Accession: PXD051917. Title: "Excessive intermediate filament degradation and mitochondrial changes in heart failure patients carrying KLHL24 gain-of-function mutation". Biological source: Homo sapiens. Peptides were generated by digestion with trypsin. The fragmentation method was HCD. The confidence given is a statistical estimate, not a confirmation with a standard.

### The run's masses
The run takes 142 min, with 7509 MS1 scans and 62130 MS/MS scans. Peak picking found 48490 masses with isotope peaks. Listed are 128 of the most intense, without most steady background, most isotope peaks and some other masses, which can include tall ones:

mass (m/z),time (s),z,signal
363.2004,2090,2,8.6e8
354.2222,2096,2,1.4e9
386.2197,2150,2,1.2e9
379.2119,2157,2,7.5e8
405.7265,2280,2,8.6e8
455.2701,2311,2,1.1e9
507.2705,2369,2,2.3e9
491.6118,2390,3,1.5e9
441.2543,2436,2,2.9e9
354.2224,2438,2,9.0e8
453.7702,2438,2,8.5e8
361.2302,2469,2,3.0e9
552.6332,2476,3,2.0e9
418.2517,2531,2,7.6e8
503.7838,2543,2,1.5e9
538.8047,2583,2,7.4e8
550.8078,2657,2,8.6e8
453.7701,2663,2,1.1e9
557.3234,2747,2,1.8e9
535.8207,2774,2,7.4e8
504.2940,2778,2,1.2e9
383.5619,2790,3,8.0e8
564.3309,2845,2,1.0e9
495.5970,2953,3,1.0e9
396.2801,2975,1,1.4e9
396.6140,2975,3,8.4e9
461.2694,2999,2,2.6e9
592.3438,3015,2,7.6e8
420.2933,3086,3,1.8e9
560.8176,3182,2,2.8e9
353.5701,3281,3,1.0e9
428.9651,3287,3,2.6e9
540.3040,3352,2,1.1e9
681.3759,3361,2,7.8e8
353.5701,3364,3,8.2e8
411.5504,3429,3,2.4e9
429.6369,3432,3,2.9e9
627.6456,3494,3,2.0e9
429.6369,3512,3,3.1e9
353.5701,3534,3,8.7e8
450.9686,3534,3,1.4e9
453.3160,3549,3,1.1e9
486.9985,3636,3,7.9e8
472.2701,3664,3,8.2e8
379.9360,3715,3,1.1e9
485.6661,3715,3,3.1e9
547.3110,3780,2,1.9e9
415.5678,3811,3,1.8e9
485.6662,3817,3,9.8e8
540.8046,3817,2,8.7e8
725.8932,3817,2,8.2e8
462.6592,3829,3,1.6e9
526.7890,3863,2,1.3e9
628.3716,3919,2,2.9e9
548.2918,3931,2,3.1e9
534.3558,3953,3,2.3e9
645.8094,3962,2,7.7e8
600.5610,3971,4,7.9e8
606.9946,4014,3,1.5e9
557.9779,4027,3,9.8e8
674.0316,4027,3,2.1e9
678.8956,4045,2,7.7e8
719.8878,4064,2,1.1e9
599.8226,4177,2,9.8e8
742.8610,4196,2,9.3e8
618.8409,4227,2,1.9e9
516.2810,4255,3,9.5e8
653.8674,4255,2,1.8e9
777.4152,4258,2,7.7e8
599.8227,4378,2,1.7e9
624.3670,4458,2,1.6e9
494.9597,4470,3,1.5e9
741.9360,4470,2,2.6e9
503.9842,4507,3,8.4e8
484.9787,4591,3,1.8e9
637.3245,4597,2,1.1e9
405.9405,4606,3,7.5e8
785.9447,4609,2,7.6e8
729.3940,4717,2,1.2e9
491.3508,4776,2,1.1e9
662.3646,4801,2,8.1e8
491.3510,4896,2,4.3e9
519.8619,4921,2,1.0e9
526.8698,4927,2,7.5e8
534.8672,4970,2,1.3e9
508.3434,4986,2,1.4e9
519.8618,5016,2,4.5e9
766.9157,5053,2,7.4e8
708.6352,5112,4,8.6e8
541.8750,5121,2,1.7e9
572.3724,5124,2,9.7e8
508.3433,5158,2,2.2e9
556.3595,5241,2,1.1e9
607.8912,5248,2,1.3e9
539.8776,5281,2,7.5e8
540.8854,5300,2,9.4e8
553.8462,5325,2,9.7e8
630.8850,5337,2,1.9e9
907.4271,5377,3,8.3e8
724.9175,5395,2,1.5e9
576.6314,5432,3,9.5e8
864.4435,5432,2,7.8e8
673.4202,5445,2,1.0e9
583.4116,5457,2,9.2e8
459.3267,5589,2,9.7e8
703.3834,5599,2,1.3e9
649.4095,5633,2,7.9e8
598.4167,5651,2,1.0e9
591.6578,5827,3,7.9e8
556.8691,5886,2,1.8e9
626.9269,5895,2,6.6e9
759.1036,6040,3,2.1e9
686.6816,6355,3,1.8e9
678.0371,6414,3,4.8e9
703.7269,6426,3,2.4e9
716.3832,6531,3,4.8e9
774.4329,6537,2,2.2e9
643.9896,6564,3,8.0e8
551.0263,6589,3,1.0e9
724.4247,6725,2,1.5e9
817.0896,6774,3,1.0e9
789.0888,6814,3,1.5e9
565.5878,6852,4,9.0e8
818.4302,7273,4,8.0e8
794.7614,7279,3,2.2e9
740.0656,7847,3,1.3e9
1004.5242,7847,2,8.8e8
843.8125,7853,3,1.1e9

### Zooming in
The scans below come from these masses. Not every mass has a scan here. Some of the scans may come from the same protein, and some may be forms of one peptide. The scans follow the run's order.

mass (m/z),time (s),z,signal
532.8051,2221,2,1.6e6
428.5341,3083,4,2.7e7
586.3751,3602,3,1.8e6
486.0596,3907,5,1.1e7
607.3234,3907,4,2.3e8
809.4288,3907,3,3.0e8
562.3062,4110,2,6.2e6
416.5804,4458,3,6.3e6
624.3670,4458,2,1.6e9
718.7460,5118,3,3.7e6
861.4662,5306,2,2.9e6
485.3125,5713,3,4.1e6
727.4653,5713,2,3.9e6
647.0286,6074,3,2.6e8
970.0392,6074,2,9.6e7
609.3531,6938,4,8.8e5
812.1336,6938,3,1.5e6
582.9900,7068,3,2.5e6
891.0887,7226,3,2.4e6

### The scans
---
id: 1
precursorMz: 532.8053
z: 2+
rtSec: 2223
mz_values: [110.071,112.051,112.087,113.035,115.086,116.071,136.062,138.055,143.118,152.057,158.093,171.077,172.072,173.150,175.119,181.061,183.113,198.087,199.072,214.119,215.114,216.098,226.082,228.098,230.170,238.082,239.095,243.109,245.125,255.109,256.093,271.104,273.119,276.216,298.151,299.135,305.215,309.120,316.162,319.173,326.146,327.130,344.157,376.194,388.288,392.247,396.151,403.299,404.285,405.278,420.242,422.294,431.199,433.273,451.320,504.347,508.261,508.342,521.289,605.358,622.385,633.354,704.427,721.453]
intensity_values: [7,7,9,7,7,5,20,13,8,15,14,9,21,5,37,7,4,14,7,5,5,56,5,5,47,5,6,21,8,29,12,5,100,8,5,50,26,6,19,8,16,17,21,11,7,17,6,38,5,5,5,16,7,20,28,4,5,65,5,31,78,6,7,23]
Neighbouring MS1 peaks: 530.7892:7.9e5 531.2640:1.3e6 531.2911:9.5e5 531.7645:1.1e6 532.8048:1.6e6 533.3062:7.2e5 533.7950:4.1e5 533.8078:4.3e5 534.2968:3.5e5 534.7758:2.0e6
Fragment ions: 451.320 is y1 +K[TMTpro]; 508.342 is y2 +G; 622.385 is y3 +N; 721.453 is y4 +V; 216.098 is b2 +TN; 273.119 is b3 +G; 344.157 is b4 +A; 605.358 is y3-NH3; 704.427 is y4-NH3; 198.087 is b2-H2O; 199.072 is b2-NH3; 255.109 is b3-H2O; 256.093 is b3-NH3; 326.146 is b4-H2O; 327.130 is b4-NH3; 245.125 is a3; 316.162 is a4; 172.072 is int(NG); 214.119 is int(VN); 243.109 is int(NGA); 305.215 is whole tag
Peptide call: TNGAVNGK[TMTpro]
Confidence in the match: almost certain
Source protein: Lysosomal acid glucosylceramidase (GBA1, P04062)

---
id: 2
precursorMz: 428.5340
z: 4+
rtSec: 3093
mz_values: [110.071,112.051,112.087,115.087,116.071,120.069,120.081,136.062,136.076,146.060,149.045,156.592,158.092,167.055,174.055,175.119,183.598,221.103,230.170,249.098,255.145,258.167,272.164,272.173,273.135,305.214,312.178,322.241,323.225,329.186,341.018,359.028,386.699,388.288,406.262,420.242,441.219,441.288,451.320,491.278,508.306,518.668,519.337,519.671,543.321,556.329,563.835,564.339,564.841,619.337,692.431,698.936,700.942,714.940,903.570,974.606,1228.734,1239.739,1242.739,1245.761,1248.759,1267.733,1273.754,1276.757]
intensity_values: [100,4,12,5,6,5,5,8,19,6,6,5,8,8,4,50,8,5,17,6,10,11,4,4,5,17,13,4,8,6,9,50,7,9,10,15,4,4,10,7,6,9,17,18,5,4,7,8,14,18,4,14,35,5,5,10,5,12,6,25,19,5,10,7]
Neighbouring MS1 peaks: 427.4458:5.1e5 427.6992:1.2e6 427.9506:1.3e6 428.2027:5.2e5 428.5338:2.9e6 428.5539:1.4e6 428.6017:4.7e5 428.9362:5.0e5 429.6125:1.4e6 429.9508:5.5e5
Fragment ions: 175.119 is y1 +R; 272.173 is y2 +P; 903.570 is y6; 974.606 is y7 +A; 158.092 is y1-NH3; 255.145 is y2-NH3; 112.087 is Imm-R-NH3; 305.214 is whole tag
Peptide call: [TMTpro]-K[TMTpro]AGAAK[TMTpro]PR
Confidence in the match: highly likely
Source protein: Histone H1.3 (H1-3, P16402)

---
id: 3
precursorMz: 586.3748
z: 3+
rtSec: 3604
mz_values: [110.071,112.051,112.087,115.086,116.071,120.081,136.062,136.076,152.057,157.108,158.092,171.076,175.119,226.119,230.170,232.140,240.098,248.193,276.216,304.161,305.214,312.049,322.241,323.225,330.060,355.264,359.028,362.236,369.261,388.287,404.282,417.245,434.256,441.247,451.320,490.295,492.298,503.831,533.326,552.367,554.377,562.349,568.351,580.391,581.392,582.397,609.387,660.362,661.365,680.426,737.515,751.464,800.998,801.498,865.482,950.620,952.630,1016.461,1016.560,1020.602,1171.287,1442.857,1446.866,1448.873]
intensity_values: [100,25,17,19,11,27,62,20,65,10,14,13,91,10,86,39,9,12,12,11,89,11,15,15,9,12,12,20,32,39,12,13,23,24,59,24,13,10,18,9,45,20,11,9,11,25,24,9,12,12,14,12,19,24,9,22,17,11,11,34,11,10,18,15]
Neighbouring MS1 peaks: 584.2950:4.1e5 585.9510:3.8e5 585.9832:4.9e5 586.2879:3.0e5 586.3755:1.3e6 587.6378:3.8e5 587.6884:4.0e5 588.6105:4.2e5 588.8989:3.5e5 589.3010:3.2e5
Fragment ions: 451.320 is y1 +K[TMTpro]; 552.367 is y2 +T; 609.387 is y3 +G; 680.426 is y4 +A; 751.464 is y5 +A; 1020.602 is y8 +PAT; 737.515 is b1 +[TMTpro]-K[TMTpro]; 369.261 is b1++; 503.831 is b4++ +PAT; 305.214 is whole tag
Peptide call: [TMTpro]-K[TMTpro]PATAAGTK[TMTpro]
Confidence in the match: highly likely
Source protein: Histone H1.3 (H1-3, P16402)

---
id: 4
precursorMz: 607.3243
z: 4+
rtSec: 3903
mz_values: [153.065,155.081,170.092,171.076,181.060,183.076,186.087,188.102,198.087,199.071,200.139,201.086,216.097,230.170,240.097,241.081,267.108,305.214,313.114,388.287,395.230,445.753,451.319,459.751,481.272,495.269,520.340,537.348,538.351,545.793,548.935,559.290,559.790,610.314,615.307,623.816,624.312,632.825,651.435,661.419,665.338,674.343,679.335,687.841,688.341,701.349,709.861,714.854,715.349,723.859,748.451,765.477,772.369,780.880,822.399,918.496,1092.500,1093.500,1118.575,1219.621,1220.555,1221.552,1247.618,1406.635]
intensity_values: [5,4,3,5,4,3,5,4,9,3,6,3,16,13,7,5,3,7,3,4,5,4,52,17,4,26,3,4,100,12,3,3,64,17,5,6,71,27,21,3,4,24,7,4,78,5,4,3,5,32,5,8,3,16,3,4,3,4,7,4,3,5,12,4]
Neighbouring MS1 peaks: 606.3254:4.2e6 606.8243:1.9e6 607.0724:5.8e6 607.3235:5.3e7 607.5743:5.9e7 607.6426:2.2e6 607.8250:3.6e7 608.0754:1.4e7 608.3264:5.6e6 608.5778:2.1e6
Fragment ions: 451.319 is y1 +K[TMTpro]; 538.351 is y2 +S; 651.435 is y3 +L; 765.477 is y4 +N; 395.230 is b4++; 918.496 is b5 +E; 459.751 is b5++; 495.269 is b6++ +A; 1118.575 is b7 +E; 559.790 is b7++; 1247.618 is b8 +E; 624.312 is b8++; 688.341 is b9++ +Q; 723.859 is b10++ +A; 780.880 is b11++ +N; 520.340 is y2-H2O; 748.451 is y4-NH3; 615.307 is b8-H2O++; 679.335 is b9-H2O++; 714.854 is b10-H2O++; 715.349 is b10-NH3++; 772.369 is b11-NH3++; 822.399 is b12-H2O++; 1219.621 is a8; 183.076 is int(AE-H2O); 186.087 is int(AN); 188.102 is int(NT-CO); 198.087 is int(NT-H2O); 201.086 is int(AE); 216.097 is int(NT); 305.214 is whole tag
Peptide call: [TMTpro]-RQAEEAEEQANTNLSK[TMTpro]
Confidence in the match: almost certain
Source protein: Myosin-7 (MYH7, P12883) (or a close relative)

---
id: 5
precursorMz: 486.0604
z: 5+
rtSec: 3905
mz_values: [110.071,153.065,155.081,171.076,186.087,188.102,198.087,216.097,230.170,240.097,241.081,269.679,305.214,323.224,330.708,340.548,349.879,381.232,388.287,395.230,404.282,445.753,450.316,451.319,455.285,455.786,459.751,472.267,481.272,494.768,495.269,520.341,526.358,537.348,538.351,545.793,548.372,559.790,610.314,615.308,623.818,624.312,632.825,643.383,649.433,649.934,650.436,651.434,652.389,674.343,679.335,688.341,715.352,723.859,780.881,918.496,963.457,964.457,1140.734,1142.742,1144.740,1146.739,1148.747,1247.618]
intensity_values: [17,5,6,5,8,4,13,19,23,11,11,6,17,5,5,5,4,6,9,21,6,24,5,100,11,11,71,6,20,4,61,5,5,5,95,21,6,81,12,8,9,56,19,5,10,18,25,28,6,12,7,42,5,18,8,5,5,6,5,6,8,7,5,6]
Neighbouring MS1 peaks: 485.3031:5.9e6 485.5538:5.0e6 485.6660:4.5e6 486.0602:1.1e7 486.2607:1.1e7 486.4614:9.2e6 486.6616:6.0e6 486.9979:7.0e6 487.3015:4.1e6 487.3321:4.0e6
Same neutral mass as scan 4, at another charge and at about the same time. Shared peaks include scan 4's b8, b8++, b9++, b10++, b11++, y1, y2 and y3.
Fragment ions: 451.319 is y1 +K[TMTpro]; 538.351 is y2 +S; 269.679 is y2++; 651.434 is y3 +L; 330.708 is b3++ +[TMTpro]-RQA; 395.230 is b4++ +E; 918.496 is b5 +E; 459.751 is b5++; 495.269 is b6++ +A; 559.790 is b7++ +E; 1247.618 is b8 +E; 624.312 is b8++; 688.341 is b9++ +Q; 723.859 is b10++ +A; 780.881 is b11++ +N; 520.341 is y2-H2O; 643.383 is b3-NH3; 615.308 is b8-H2O++; 679.335 is b9-H2O++; 715.352 is b10-NH3++; 186.087 is int(AN); 188.102 is int(NT-CO); 198.087 is int(NT-H2O); 216.097 is int(NT); 305.214 is whole tag
Peptide call: [TMTpro]-RQAEEAEEQANTNLSK[TMTpro]
Confidence in the match: almost certain
Source protein: Myosin-7 (MYH7, P12883) (or a close relative)

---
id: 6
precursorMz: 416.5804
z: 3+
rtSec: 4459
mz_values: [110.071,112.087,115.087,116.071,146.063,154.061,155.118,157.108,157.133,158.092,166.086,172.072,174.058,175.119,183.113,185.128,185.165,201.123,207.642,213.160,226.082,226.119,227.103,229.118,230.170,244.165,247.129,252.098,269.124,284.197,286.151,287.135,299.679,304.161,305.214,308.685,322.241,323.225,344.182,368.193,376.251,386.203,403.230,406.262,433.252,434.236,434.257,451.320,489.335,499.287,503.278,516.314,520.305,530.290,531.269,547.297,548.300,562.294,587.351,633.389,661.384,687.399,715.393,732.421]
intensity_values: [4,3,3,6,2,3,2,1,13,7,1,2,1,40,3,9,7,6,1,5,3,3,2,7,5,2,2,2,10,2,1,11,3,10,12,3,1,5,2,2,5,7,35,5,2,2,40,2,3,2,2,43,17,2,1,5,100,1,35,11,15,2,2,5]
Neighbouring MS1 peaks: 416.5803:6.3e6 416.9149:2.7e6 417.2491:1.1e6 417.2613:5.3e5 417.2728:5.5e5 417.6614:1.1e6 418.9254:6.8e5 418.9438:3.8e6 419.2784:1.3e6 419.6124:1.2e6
Fragment ions: 175.119 is y1 +R; 304.161 is y2 +E; 403.230 is y3 +V; 516.314 is y4 +I; 587.351 is y5 +A; 434.257 is b1 +[TMTpro]-E; 548.300 is b2 +N; 661.384 is b3 +I; 732.421 is b4 +A; 157.108 is y1-H2O; 158.092 is y1-NH3; 286.151 is y2-H2O; 287.135 is y2-NH3; 386.203 is y3-NH3; 499.287 is y4-NH3; 530.290 is b2-H2O; 531.269 is b2-NH3; 715.393 is b4-NH3; 406.262 is a1; 520.305 is a2; 633.389 is a3; 157.133 is int(IA-CO); 185.128 is int(IA); 185.165 is int(IV-CO); 201.123 is int(VE-CO); 213.160 is int(IV); 229.118 is int(VE); 284.197 is int(AIV); 112.087 is Imm-R-NH3; 305.214 is whole tag
Peptide call: [TMTpro]-ENIAIVER
Confidence in the match: almost certain
Source protein: Myosin-7 (MYH7, P12883) (or a close relative)

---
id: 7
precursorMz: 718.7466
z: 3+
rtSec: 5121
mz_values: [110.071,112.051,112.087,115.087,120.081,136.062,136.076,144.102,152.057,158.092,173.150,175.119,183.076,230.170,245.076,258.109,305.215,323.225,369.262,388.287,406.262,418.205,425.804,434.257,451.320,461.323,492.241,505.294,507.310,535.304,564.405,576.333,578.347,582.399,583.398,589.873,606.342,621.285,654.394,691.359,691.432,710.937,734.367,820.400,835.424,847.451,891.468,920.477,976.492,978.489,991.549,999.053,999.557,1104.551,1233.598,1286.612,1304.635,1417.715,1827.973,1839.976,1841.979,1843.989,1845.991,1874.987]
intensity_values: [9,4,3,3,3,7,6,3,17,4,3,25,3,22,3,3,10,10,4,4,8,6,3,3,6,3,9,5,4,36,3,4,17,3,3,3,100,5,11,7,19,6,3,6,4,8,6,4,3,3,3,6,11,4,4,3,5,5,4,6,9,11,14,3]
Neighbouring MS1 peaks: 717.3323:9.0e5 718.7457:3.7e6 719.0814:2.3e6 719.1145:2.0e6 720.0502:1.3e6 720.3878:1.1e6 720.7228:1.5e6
Fragment ions: 175.119 is y1 +R; 492.241 is y4 +TSE; 621.285 is y5 +E; 734.367 is y6 +I; 847.451 is y7 +L; 976.492 is y8 +E; 1104.551 is y9 +Q; 1233.598 is y10 +E; 1304.635 is y11 +A; 1417.715 is y12 +L; 369.262 is b1++ +[TMTpro]-K[TMTpro]; 425.804 is b2++ +L; 461.323 is b3++ +A; 589.873 is b5++ +EQ; 654.394 is b6++ +E; 710.937 is b7++ +L; 158.092 is y1-NH3; 1286.612 is y11-H2O; 112.087 is Imm-R-NH3; 305.215 is whole tag
Peptide call: [TMTpro]-K[TMTpro]LAEQELIETSER
Confidence in the match: almost certain
Source protein: Myosin-7 (MYH7, P12883) (or a close relative)

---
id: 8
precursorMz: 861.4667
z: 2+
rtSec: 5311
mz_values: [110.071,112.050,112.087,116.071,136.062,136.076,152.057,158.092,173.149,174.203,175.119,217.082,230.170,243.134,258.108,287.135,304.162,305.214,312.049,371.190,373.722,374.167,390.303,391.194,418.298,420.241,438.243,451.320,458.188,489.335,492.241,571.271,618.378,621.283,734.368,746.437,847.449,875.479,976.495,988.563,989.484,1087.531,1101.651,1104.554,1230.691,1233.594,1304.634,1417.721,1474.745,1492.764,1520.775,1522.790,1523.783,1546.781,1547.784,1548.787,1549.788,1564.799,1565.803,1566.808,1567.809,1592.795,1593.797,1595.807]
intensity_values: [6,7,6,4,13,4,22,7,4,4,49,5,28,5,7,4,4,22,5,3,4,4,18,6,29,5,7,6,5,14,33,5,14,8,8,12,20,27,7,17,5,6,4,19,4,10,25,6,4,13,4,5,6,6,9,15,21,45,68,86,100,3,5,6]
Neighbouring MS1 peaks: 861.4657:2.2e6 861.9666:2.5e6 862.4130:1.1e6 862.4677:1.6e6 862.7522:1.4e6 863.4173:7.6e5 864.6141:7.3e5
Against scan 7, the neutral mass is about 432.30 Da lighter. The peaks in common include that scan's y4, y5, y6, y7, y8, y9, y10 and y11.
Fragment ions: 175.119 is y1 +R; 304.162 is y2 +E; 391.194 is y3 +S; 492.241 is y4 +T; 621.283 is y5 +E; 734.368 is y6 +I; 847.449 is y7 +L; 976.495 is y8 +E; 1104.554 is y9 +Q; 1233.594 is y10 +E; 1304.634 is y11 +A; 418.298 is b1 +[TMTpro]-L; 489.335 is b2 +A; 618.378 is b3 +E; 746.437 is b4 +Q; 875.479 is b5 +E; 988.563 is b6 +L; 1101.651 is b7 +I; 1230.691 is b8 +E; 158.092 is y1-NH3; 287.135 is y2-NH3; 374.167 is y3-NH3; 1087.531 is y9-NH3; 390.303 is a1; 371.190 is int(QEL); 458.188 is int(AEQE); 112.087 is Imm-R-NH3; 305.214 is whole tag
Peptide call: [TMTpro]-LAEQELIETSER
Confidence in the match: almost certain
Source protein: Myosin-7 (MYH7, P12883) (or a close relative)

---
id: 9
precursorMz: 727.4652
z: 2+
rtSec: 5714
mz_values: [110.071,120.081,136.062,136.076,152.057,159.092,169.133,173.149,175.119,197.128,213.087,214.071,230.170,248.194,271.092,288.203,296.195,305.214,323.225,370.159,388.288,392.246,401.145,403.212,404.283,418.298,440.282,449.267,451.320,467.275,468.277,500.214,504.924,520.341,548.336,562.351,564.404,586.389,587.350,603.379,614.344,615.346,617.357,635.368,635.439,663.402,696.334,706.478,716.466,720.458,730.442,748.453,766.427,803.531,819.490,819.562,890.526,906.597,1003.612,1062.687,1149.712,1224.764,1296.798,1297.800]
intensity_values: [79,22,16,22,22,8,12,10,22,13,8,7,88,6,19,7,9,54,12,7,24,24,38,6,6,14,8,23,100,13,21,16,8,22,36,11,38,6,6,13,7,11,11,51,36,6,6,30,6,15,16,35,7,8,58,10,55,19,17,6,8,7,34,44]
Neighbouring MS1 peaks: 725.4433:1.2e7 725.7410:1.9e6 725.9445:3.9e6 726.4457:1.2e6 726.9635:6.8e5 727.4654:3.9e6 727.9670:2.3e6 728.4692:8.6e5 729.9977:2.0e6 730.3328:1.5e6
Fragment ions: 451.320 is y1 +K[TMTpro]; 564.404 is y2 +L; 635.439 is y3 +A; 706.478 is y4 +A; 819.562 is y5 +L; 906.597 is y6 +S; 1062.687 is y8 +GV; 392.246 is b1 +[TMTpro]-S; 449.267 is b2 +G; 548.336 is b3 +V; 635.368 is b4 +S; 748.453 is b5 +L; 819.490 is b6 +A; 890.526 is b7 +A; 1003.612 is b8 +L; 617.357 is b4-H2O; 730.442 is b5-H2O; 520.341 is a3; 720.458 is a5; 305.214 is whole tag
Peptide call: [TMTpro]-SGVSLAALK[TMTpro]
Confidence in the match: almost certain
Source protein: Histone H1.3 (H1-3, P16402) (or a close relative)

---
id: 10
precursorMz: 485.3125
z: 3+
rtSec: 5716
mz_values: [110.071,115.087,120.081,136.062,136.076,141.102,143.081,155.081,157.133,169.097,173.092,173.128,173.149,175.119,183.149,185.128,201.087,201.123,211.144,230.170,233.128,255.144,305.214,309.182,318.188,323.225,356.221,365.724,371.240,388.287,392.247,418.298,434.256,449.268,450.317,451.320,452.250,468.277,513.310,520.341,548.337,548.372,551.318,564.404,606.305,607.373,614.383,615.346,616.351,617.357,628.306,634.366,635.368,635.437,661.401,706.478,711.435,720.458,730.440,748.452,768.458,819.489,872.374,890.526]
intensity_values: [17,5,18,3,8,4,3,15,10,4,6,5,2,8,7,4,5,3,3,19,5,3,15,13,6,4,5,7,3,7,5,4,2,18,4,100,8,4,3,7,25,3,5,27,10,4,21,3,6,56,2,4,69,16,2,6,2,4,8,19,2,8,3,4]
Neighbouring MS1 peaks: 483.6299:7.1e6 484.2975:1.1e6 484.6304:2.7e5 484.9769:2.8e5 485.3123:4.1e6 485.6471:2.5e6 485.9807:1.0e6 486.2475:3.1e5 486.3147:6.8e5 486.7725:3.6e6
The same neutral mass as scan 9, at another charge and at about the same time. The peaks in common include scan 9's b4, b5, b6, b7, y1, y2, y3 and y4.
Fragment ions: 451.320 is y1 +K[TMTpro]; 564.404 is y2 +L; 635.437 is y3 +A; 706.478 is y4 +A; 392.247 is b1 +[TMTpro]-S; 449.268 is b2 +G; 548.337 is b3 +V; 635.368 is b4 +S; 748.452 is b5 +L; 819.489 is b6 +A; 890.526 is b7 +A; 617.357 is b4-H2O; 730.440 is b5-H2O; 520.341 is a3; 607.373 is a4; 720.458 is a5; 115.087 is int(AA-CO); 143.081 is int(AA); 157.133 is int(LA-CO); 173.128 is int(SL-CO); 185.128 is int(LA); 201.123 is int(SL); 305.214 is whole tag
Peptide call: [TMTpro]-SGVSLAALK[TMTpro]
Confidence in the match: almost certain
Source protein: Histone H1.3 (H1-3, P16402) (or a close relative)

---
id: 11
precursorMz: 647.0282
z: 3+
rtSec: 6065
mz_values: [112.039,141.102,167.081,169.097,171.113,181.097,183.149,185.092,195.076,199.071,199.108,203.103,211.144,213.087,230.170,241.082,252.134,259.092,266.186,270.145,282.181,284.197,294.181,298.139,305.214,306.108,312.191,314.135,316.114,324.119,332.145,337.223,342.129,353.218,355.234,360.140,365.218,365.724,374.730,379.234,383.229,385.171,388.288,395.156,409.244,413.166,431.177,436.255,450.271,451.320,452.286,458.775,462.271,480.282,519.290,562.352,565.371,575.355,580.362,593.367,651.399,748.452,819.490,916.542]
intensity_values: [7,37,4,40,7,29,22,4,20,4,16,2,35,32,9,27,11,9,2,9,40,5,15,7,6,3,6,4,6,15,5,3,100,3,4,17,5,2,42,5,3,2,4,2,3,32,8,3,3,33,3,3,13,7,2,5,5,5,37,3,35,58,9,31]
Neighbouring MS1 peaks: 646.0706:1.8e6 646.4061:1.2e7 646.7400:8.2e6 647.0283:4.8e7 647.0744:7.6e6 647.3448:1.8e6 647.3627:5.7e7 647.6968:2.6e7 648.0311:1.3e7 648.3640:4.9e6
Fragment ions: 451.320 is y1 +K[TMTpro]; 580.362 is y2 +E; 651.399 is y3 +A; 748.452 is y4 +P; 374.730 is y4++; 819.490 is y5 +A; 916.542 is y6 +P; 458.775 is y6++; 259.092 is b2 +[Acetyl]-SE; 360.140 is b3 +T; 431.177 is b4 +A; 562.352 is y2-H2O; 365.724 is y4-H2O++; 241.082 is b2-H2O; 342.129 is b3-H2O; 413.166 is b4-H2O; 332.145 is a3; 141.102 is int(AP-CO); 169.097 is int(AP); 171.113 is int(PT-CO); 181.097 is int(PT-H2O); 183.149 is int(PL-CO); 199.108 is int(PT); 211.144 is int(PL); 252.134 is int(TAP-H2O); 270.145 is int(TAP); 282.181 is int(APL); 294.181 is int(PTI-H2O); 298.139 is int(PAE); 312.191 is int(PTI); 353.218 is int(APLA); 379.234 is int(PLAP); 383.229 is int(TAPL); 409.244 is int(PTIP); 480.282 is int(PLAPT); 593.367 is int(PLAPTI); 305.214 is whole tag
Peptide call: [Acetyl]-SETAPLAPTIPAPAEK[TMTpro]
Confidence in the match: almost certain
Source protein: Histone H1.3 (H1-3, P16402)

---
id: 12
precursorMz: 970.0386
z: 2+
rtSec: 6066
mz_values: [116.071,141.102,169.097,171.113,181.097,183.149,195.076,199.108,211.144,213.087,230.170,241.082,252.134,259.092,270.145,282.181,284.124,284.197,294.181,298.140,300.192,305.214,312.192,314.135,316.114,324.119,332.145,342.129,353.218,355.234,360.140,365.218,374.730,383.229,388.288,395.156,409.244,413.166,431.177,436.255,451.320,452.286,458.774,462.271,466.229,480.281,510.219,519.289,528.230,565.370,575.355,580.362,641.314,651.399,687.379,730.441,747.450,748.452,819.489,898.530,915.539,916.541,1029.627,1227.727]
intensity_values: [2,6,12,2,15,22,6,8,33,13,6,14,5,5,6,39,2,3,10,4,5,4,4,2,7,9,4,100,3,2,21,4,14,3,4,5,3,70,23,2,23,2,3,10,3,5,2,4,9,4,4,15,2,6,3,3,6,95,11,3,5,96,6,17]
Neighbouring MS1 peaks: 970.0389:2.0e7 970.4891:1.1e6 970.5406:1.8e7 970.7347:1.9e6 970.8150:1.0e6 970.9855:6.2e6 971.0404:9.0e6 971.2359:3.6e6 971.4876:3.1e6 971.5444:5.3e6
The same neutral mass as scan 11, at another charge and at about the same time. The peaks in common include scan 11's b3, b4, y1, y2, y3, y4, y5 and y6.
Fragment ions: 451.320 is y1 +K[TMTpro]; 580.362 is y2 +E; 651.399 is y3 +A; 748.452 is y4 +P; 819.489 is y5 +A; 916.541 is y6 +P; 1029.627 is y7 +I; 1227.727 is y9 +PT; 259.092 is b2 +[Acetyl]-SE; 360.140 is b3 +T; 431.177 is b4 +A; 528.230 is b5 +P; 641.314 is b6 +L; 730.441 is y4-H2O; 898.530 is y6-H2O; 241.082 is b2-H2O; 342.129 is b3-H2O; 413.166 is b4-H2O; 510.219 is b5-H2O; 332.145 is a3; 141.102 is int(AP-CO); 169.097 is int(AP); 171.113 is int(PT-CO); 181.097 is int(PT-H2O); 183.149 is int(PL-CO); 199.108 is int(PT); 211.144 is int(PL); 252.134 is int(TAP-H2O); 270.145 is int(TAP); 282.181 is int(APL); 294.181 is int(PTI-H2O); 298.140 is int(PAE); 312.192 is int(PTI); 353.218 is int(APLA); 383.229 is int(TAPL); 409.244 is int(PTIP); 466.229 is int(PAPAE); 480.281 is int(PLAPT); 305.214 is whole tag
Peptide call: [Acetyl]-SETAPLAPTIPAPAEK[TMTpro]
Confidence in the match: almost certain
Source protein: Histone H1.3 (H1-3, P16402)

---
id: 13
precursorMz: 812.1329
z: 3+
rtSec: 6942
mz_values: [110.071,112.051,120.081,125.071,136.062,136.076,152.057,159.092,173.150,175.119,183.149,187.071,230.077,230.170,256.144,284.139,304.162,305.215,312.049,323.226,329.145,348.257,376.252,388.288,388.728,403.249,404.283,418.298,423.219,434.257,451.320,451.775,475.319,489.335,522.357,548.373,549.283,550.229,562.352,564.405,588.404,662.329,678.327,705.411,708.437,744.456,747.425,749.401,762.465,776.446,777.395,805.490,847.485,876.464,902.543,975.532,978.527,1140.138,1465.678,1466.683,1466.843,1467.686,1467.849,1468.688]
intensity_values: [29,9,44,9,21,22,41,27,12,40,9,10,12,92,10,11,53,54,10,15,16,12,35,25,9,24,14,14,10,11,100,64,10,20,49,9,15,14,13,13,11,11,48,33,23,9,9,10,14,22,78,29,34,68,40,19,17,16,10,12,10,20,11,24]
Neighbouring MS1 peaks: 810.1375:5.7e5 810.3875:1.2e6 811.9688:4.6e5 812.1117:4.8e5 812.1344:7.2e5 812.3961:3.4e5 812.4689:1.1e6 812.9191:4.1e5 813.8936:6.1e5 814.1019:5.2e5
Fragment ions: 451.320 is y1 +K[TMTpro]; 376.252 is b1 +[TMTpro]-A; 489.335 is b2 +I; 705.411 is b4 +TD; 776.446 is b5 +A; 847.485 is b6 +A; 978.527 is b7 +M; 348.257 is a1; 305.215 is whole tag
Peptide call: [TMTpro]-AITDAAMMAEELK[TMTpro]K[TMTpro]
Confidence in the match: almost certain
Source protein: Myosin-7 (MYH7, P12883) (or a close relative)

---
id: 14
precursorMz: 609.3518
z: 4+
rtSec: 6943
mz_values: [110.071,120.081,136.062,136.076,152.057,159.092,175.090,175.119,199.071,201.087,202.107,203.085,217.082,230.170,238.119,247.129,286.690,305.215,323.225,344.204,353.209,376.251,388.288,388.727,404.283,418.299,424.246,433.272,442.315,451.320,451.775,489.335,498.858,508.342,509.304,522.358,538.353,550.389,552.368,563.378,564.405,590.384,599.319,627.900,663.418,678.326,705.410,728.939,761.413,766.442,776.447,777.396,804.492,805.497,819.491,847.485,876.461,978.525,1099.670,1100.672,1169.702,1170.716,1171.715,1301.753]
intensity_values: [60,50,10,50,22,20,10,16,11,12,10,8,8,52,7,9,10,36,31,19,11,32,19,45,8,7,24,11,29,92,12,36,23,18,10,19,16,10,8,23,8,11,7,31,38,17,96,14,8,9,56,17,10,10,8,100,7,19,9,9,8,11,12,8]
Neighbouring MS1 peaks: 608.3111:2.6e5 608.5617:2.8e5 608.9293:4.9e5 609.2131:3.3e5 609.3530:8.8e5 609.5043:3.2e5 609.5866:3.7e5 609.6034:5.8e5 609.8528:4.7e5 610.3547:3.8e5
Same neutral mass as scan 13, in a different charge state and at about the same time. Shared peaks include scan 13's b1, b2, b4, b5, b6, b7 and y1.
Fragment ions: 451.320 is y1 +K[TMTpro]; 442.315 is y2++ +K[TMTpro]; 498.858 is y3++ +L; 563.378 is y4++ +E; 627.900 is y5++ +E; 663.418 is y6++ +A; 728.939 is y7++ +M; 376.251 is b1 +[TMTpro]-A; 489.335 is b2 +I; 590.384 is b3 +T; 705.410 is b4 +D; 776.447 is b5 +A; 847.485 is b6 +A; 978.525 is b7 +M; 819.491 is a6; 175.090 is int(AM-CO); 199.071 is int(TD-H2O); 201.087 is int(AE); 203.085 is int(AM); 217.082 is int(TD); 305.215 is whole tag
Peptide call: [TMTpro]-AITDAAMMAEELK[TMTpro]K[TMTpro]
Confidence in the match: almost certain
Source protein: Myosin-7 (MYH7, P12883) (or a close relative)

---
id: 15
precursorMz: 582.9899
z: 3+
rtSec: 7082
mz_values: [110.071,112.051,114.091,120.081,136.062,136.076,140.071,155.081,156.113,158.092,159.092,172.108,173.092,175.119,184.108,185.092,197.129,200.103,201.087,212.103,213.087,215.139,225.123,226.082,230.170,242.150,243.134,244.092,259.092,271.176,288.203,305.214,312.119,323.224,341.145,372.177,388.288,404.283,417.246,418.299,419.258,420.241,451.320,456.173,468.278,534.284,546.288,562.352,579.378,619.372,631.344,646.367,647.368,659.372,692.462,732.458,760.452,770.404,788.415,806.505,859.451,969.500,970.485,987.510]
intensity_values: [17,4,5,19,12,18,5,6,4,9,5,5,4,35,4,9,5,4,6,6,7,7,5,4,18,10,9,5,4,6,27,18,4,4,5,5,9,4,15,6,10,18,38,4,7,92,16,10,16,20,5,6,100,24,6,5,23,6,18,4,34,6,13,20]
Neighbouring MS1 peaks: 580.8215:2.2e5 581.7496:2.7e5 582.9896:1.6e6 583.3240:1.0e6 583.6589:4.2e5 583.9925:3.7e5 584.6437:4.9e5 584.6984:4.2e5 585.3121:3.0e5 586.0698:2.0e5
Fragment ions: 175.119 is y1 +R; 288.203 is y2 +L; 417.246 is y3 +E; 546.288 is y4 +E; 659.372 is y5 +L; 788.415 is y6 +E; 859.451 is y7 +A; 987.510 is y8 +Q; 419.258 is b1 +[TMTpro]-N; 534.284 is b2 +N[Deamidated]; 647.368 is b3 +L; 760.452 is b4 +L; 158.092 is y1-NH3; 271.176 is y2-NH3; 770.404 is y6-H2O; 969.500 is y8-H2O; 970.485 is y8-NH3; 619.372 is a3; 732.458 is a4; 172.108 is int(QA-CO); 173.092 is int(AE-CO); 200.103 is int(QA); 201.087 is int(AE); 215.139 is int(EL-CO); 225.123 is int(EL-H2O); 242.150 is int(LQ); 243.134 is int(EL); 259.092 is int(EE); 372.177 is int(ELE); 305.214 is whole tag
Peptide call: [TMTpro]-NN[Deamidated]LLQAELEELR
Confidence in the match: about even
Other possibilities: [TMTpro]-N[Deamidated]NLLQAELEELR [about even]
Source protein: Myosin-7 (MYH7, P12883) (or a close relative)

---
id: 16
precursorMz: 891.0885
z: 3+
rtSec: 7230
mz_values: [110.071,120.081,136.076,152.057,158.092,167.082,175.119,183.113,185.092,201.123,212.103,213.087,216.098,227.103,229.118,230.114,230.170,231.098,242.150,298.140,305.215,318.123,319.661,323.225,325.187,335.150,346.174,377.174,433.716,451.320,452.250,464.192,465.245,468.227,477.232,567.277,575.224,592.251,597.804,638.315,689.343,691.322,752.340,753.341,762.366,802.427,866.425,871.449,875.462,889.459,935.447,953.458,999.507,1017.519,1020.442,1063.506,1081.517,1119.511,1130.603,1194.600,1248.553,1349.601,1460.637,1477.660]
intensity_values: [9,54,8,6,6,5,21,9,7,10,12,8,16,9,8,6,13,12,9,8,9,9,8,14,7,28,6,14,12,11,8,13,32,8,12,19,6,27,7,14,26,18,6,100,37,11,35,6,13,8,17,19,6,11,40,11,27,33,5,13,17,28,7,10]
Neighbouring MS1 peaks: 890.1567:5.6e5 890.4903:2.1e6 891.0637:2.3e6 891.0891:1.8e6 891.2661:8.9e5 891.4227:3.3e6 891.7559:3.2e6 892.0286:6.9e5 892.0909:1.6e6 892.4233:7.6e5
Fragment ions: 175.119 is y1 +R; 335.150 is y2 +C[Carbamidomethyl]; 464.192 is y3 +E; 592.251 is y4 +Q; 691.322 is y5 +V; 1020.442 is y8 +EEA; 1119.511 is y9 +V; 1248.553 is y10 +E; 1349.601 is y11 +T; 1477.660 is y12 +Q; 452.250 is b1 +[TMTpro]-M[Oxidation]; 567.277 is b2 +D; 638.315 is b3 +A; 753.341 is b4 +D; 866.425 is b5 +L; 953.458 is b6 +S; 1081.517 is b7 +Q; 1194.600 is b8 +L; 158.092 is y1-NH3; 318.123 is y2-NH3; 575.224 is y4-NH3; 1460.637 is y12-NH3; 689.343 is b4-CH4SO; 802.427 is b5-CH4SO; 889.459 is b6-CH4SO; 935.447 is b6-H2O; 1017.519 is b7-CH4SO; 1063.506 is b7-H2O; 1130.603 is b8-CH4SO; 183.113 is int(LS-H2O); 201.123 is int(LS); 212.103 is int(QT-H2O); 213.087 is int(TE-H2O); 216.098 is int(SQ); 229.118 is int(DL); 230.114 is int(QT); 231.098 is int(TE); 242.150 is int(QL); 305.215 is whole tag
Peptide call: [TMTpro]-M[Oxidation]DADLSQLQTEVEEAVQEC[Carbamidomethyl]R
Confidence in the match: almost certain
Source protein: Myosin-7 (MYH7, P12883)

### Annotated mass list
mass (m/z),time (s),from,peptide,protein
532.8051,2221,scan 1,TNGAVNGK[TMTpro],GBA1
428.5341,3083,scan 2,[TMTpro]-K[TMTpro]AGAAK[TMTpro]PR,H1-3
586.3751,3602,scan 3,[TMTpro]-K[TMTpro]PATAAGTK[TMTpro],H1-3
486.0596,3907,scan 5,[TMTpro]-RQAEEAEEQANTNLSK[TMTpro],MYH7 (or a close relative)
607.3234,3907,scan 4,[TMTpro]-RQAEEAEEQANTNLSK[TMTpro],MYH7 (or a close relative)
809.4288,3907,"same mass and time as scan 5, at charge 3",[TMTpro]-RQAEEAEEQANTNLSK[TMTpro],MYH7 (or a close relative)
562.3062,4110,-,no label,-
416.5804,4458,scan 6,[TMTpro]-ENIAIVER,MYH7 (or a close relative)
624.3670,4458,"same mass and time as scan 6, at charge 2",[TMTpro]-ENIAIVER,MYH7 (or a close relative)
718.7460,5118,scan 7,[TMTpro]-K[TMTpro]LAEQELIETSER,MYH7 (or a close relative)
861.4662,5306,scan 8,[TMTpro]-LAEQELIETSER,MYH7 (or a close relative)
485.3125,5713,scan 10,[TMTpro]-SGVSLAALK[TMTpro],H1-3 (or a close relative)
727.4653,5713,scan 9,[TMTpro]-SGVSLAALK[TMTpro],H1-3 (or a close relative)
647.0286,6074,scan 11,[Acetyl]-SETAPLAPTIPAPAEK[TMTpro],H1-3
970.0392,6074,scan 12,[Acetyl]-SETAPLAPTIPAPAEK[TMTpro],H1-3
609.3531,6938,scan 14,[TMTpro]-AITDAAMMAEELK[TMTpro]K[TMTpro],MYH7 (or a close relative)
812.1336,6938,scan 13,[TMTpro]-AITDAAMMAEELK[TMTpro]K[TMTpro],MYH7 (or a close relative)
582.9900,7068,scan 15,[TMTpro]-NN[Deamidated]LLQAELEELR (site uncertain),MYH7 (or a close relative)
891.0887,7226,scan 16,[TMTpro]-M[Oxidation]DADLSQLQTEVEEAVQEC[Carbamidomethyl]R,MYH7

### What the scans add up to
- Scans 2, 3, 9, 10, 11 and 12: 4 peptides of Histone H1.3 (H1-3, P16402). These scans cover residues 2-17, 56-64, 123-130 and 161-169 of its 221 residues. 1 of the peptides could also come from a close relative.
- Scans 4, 5, 6, 7, 8, 13, 14, 15 and 16: 7 peptides of Myosin-7 (MYH7, P12883). These scans cover residues 1669-1676, 1678-1689, 1700-1712, 1730-1749, 1758-1771 and 1880-1895 of its 1935 residues. 6 of the peptides could also come from a close relative.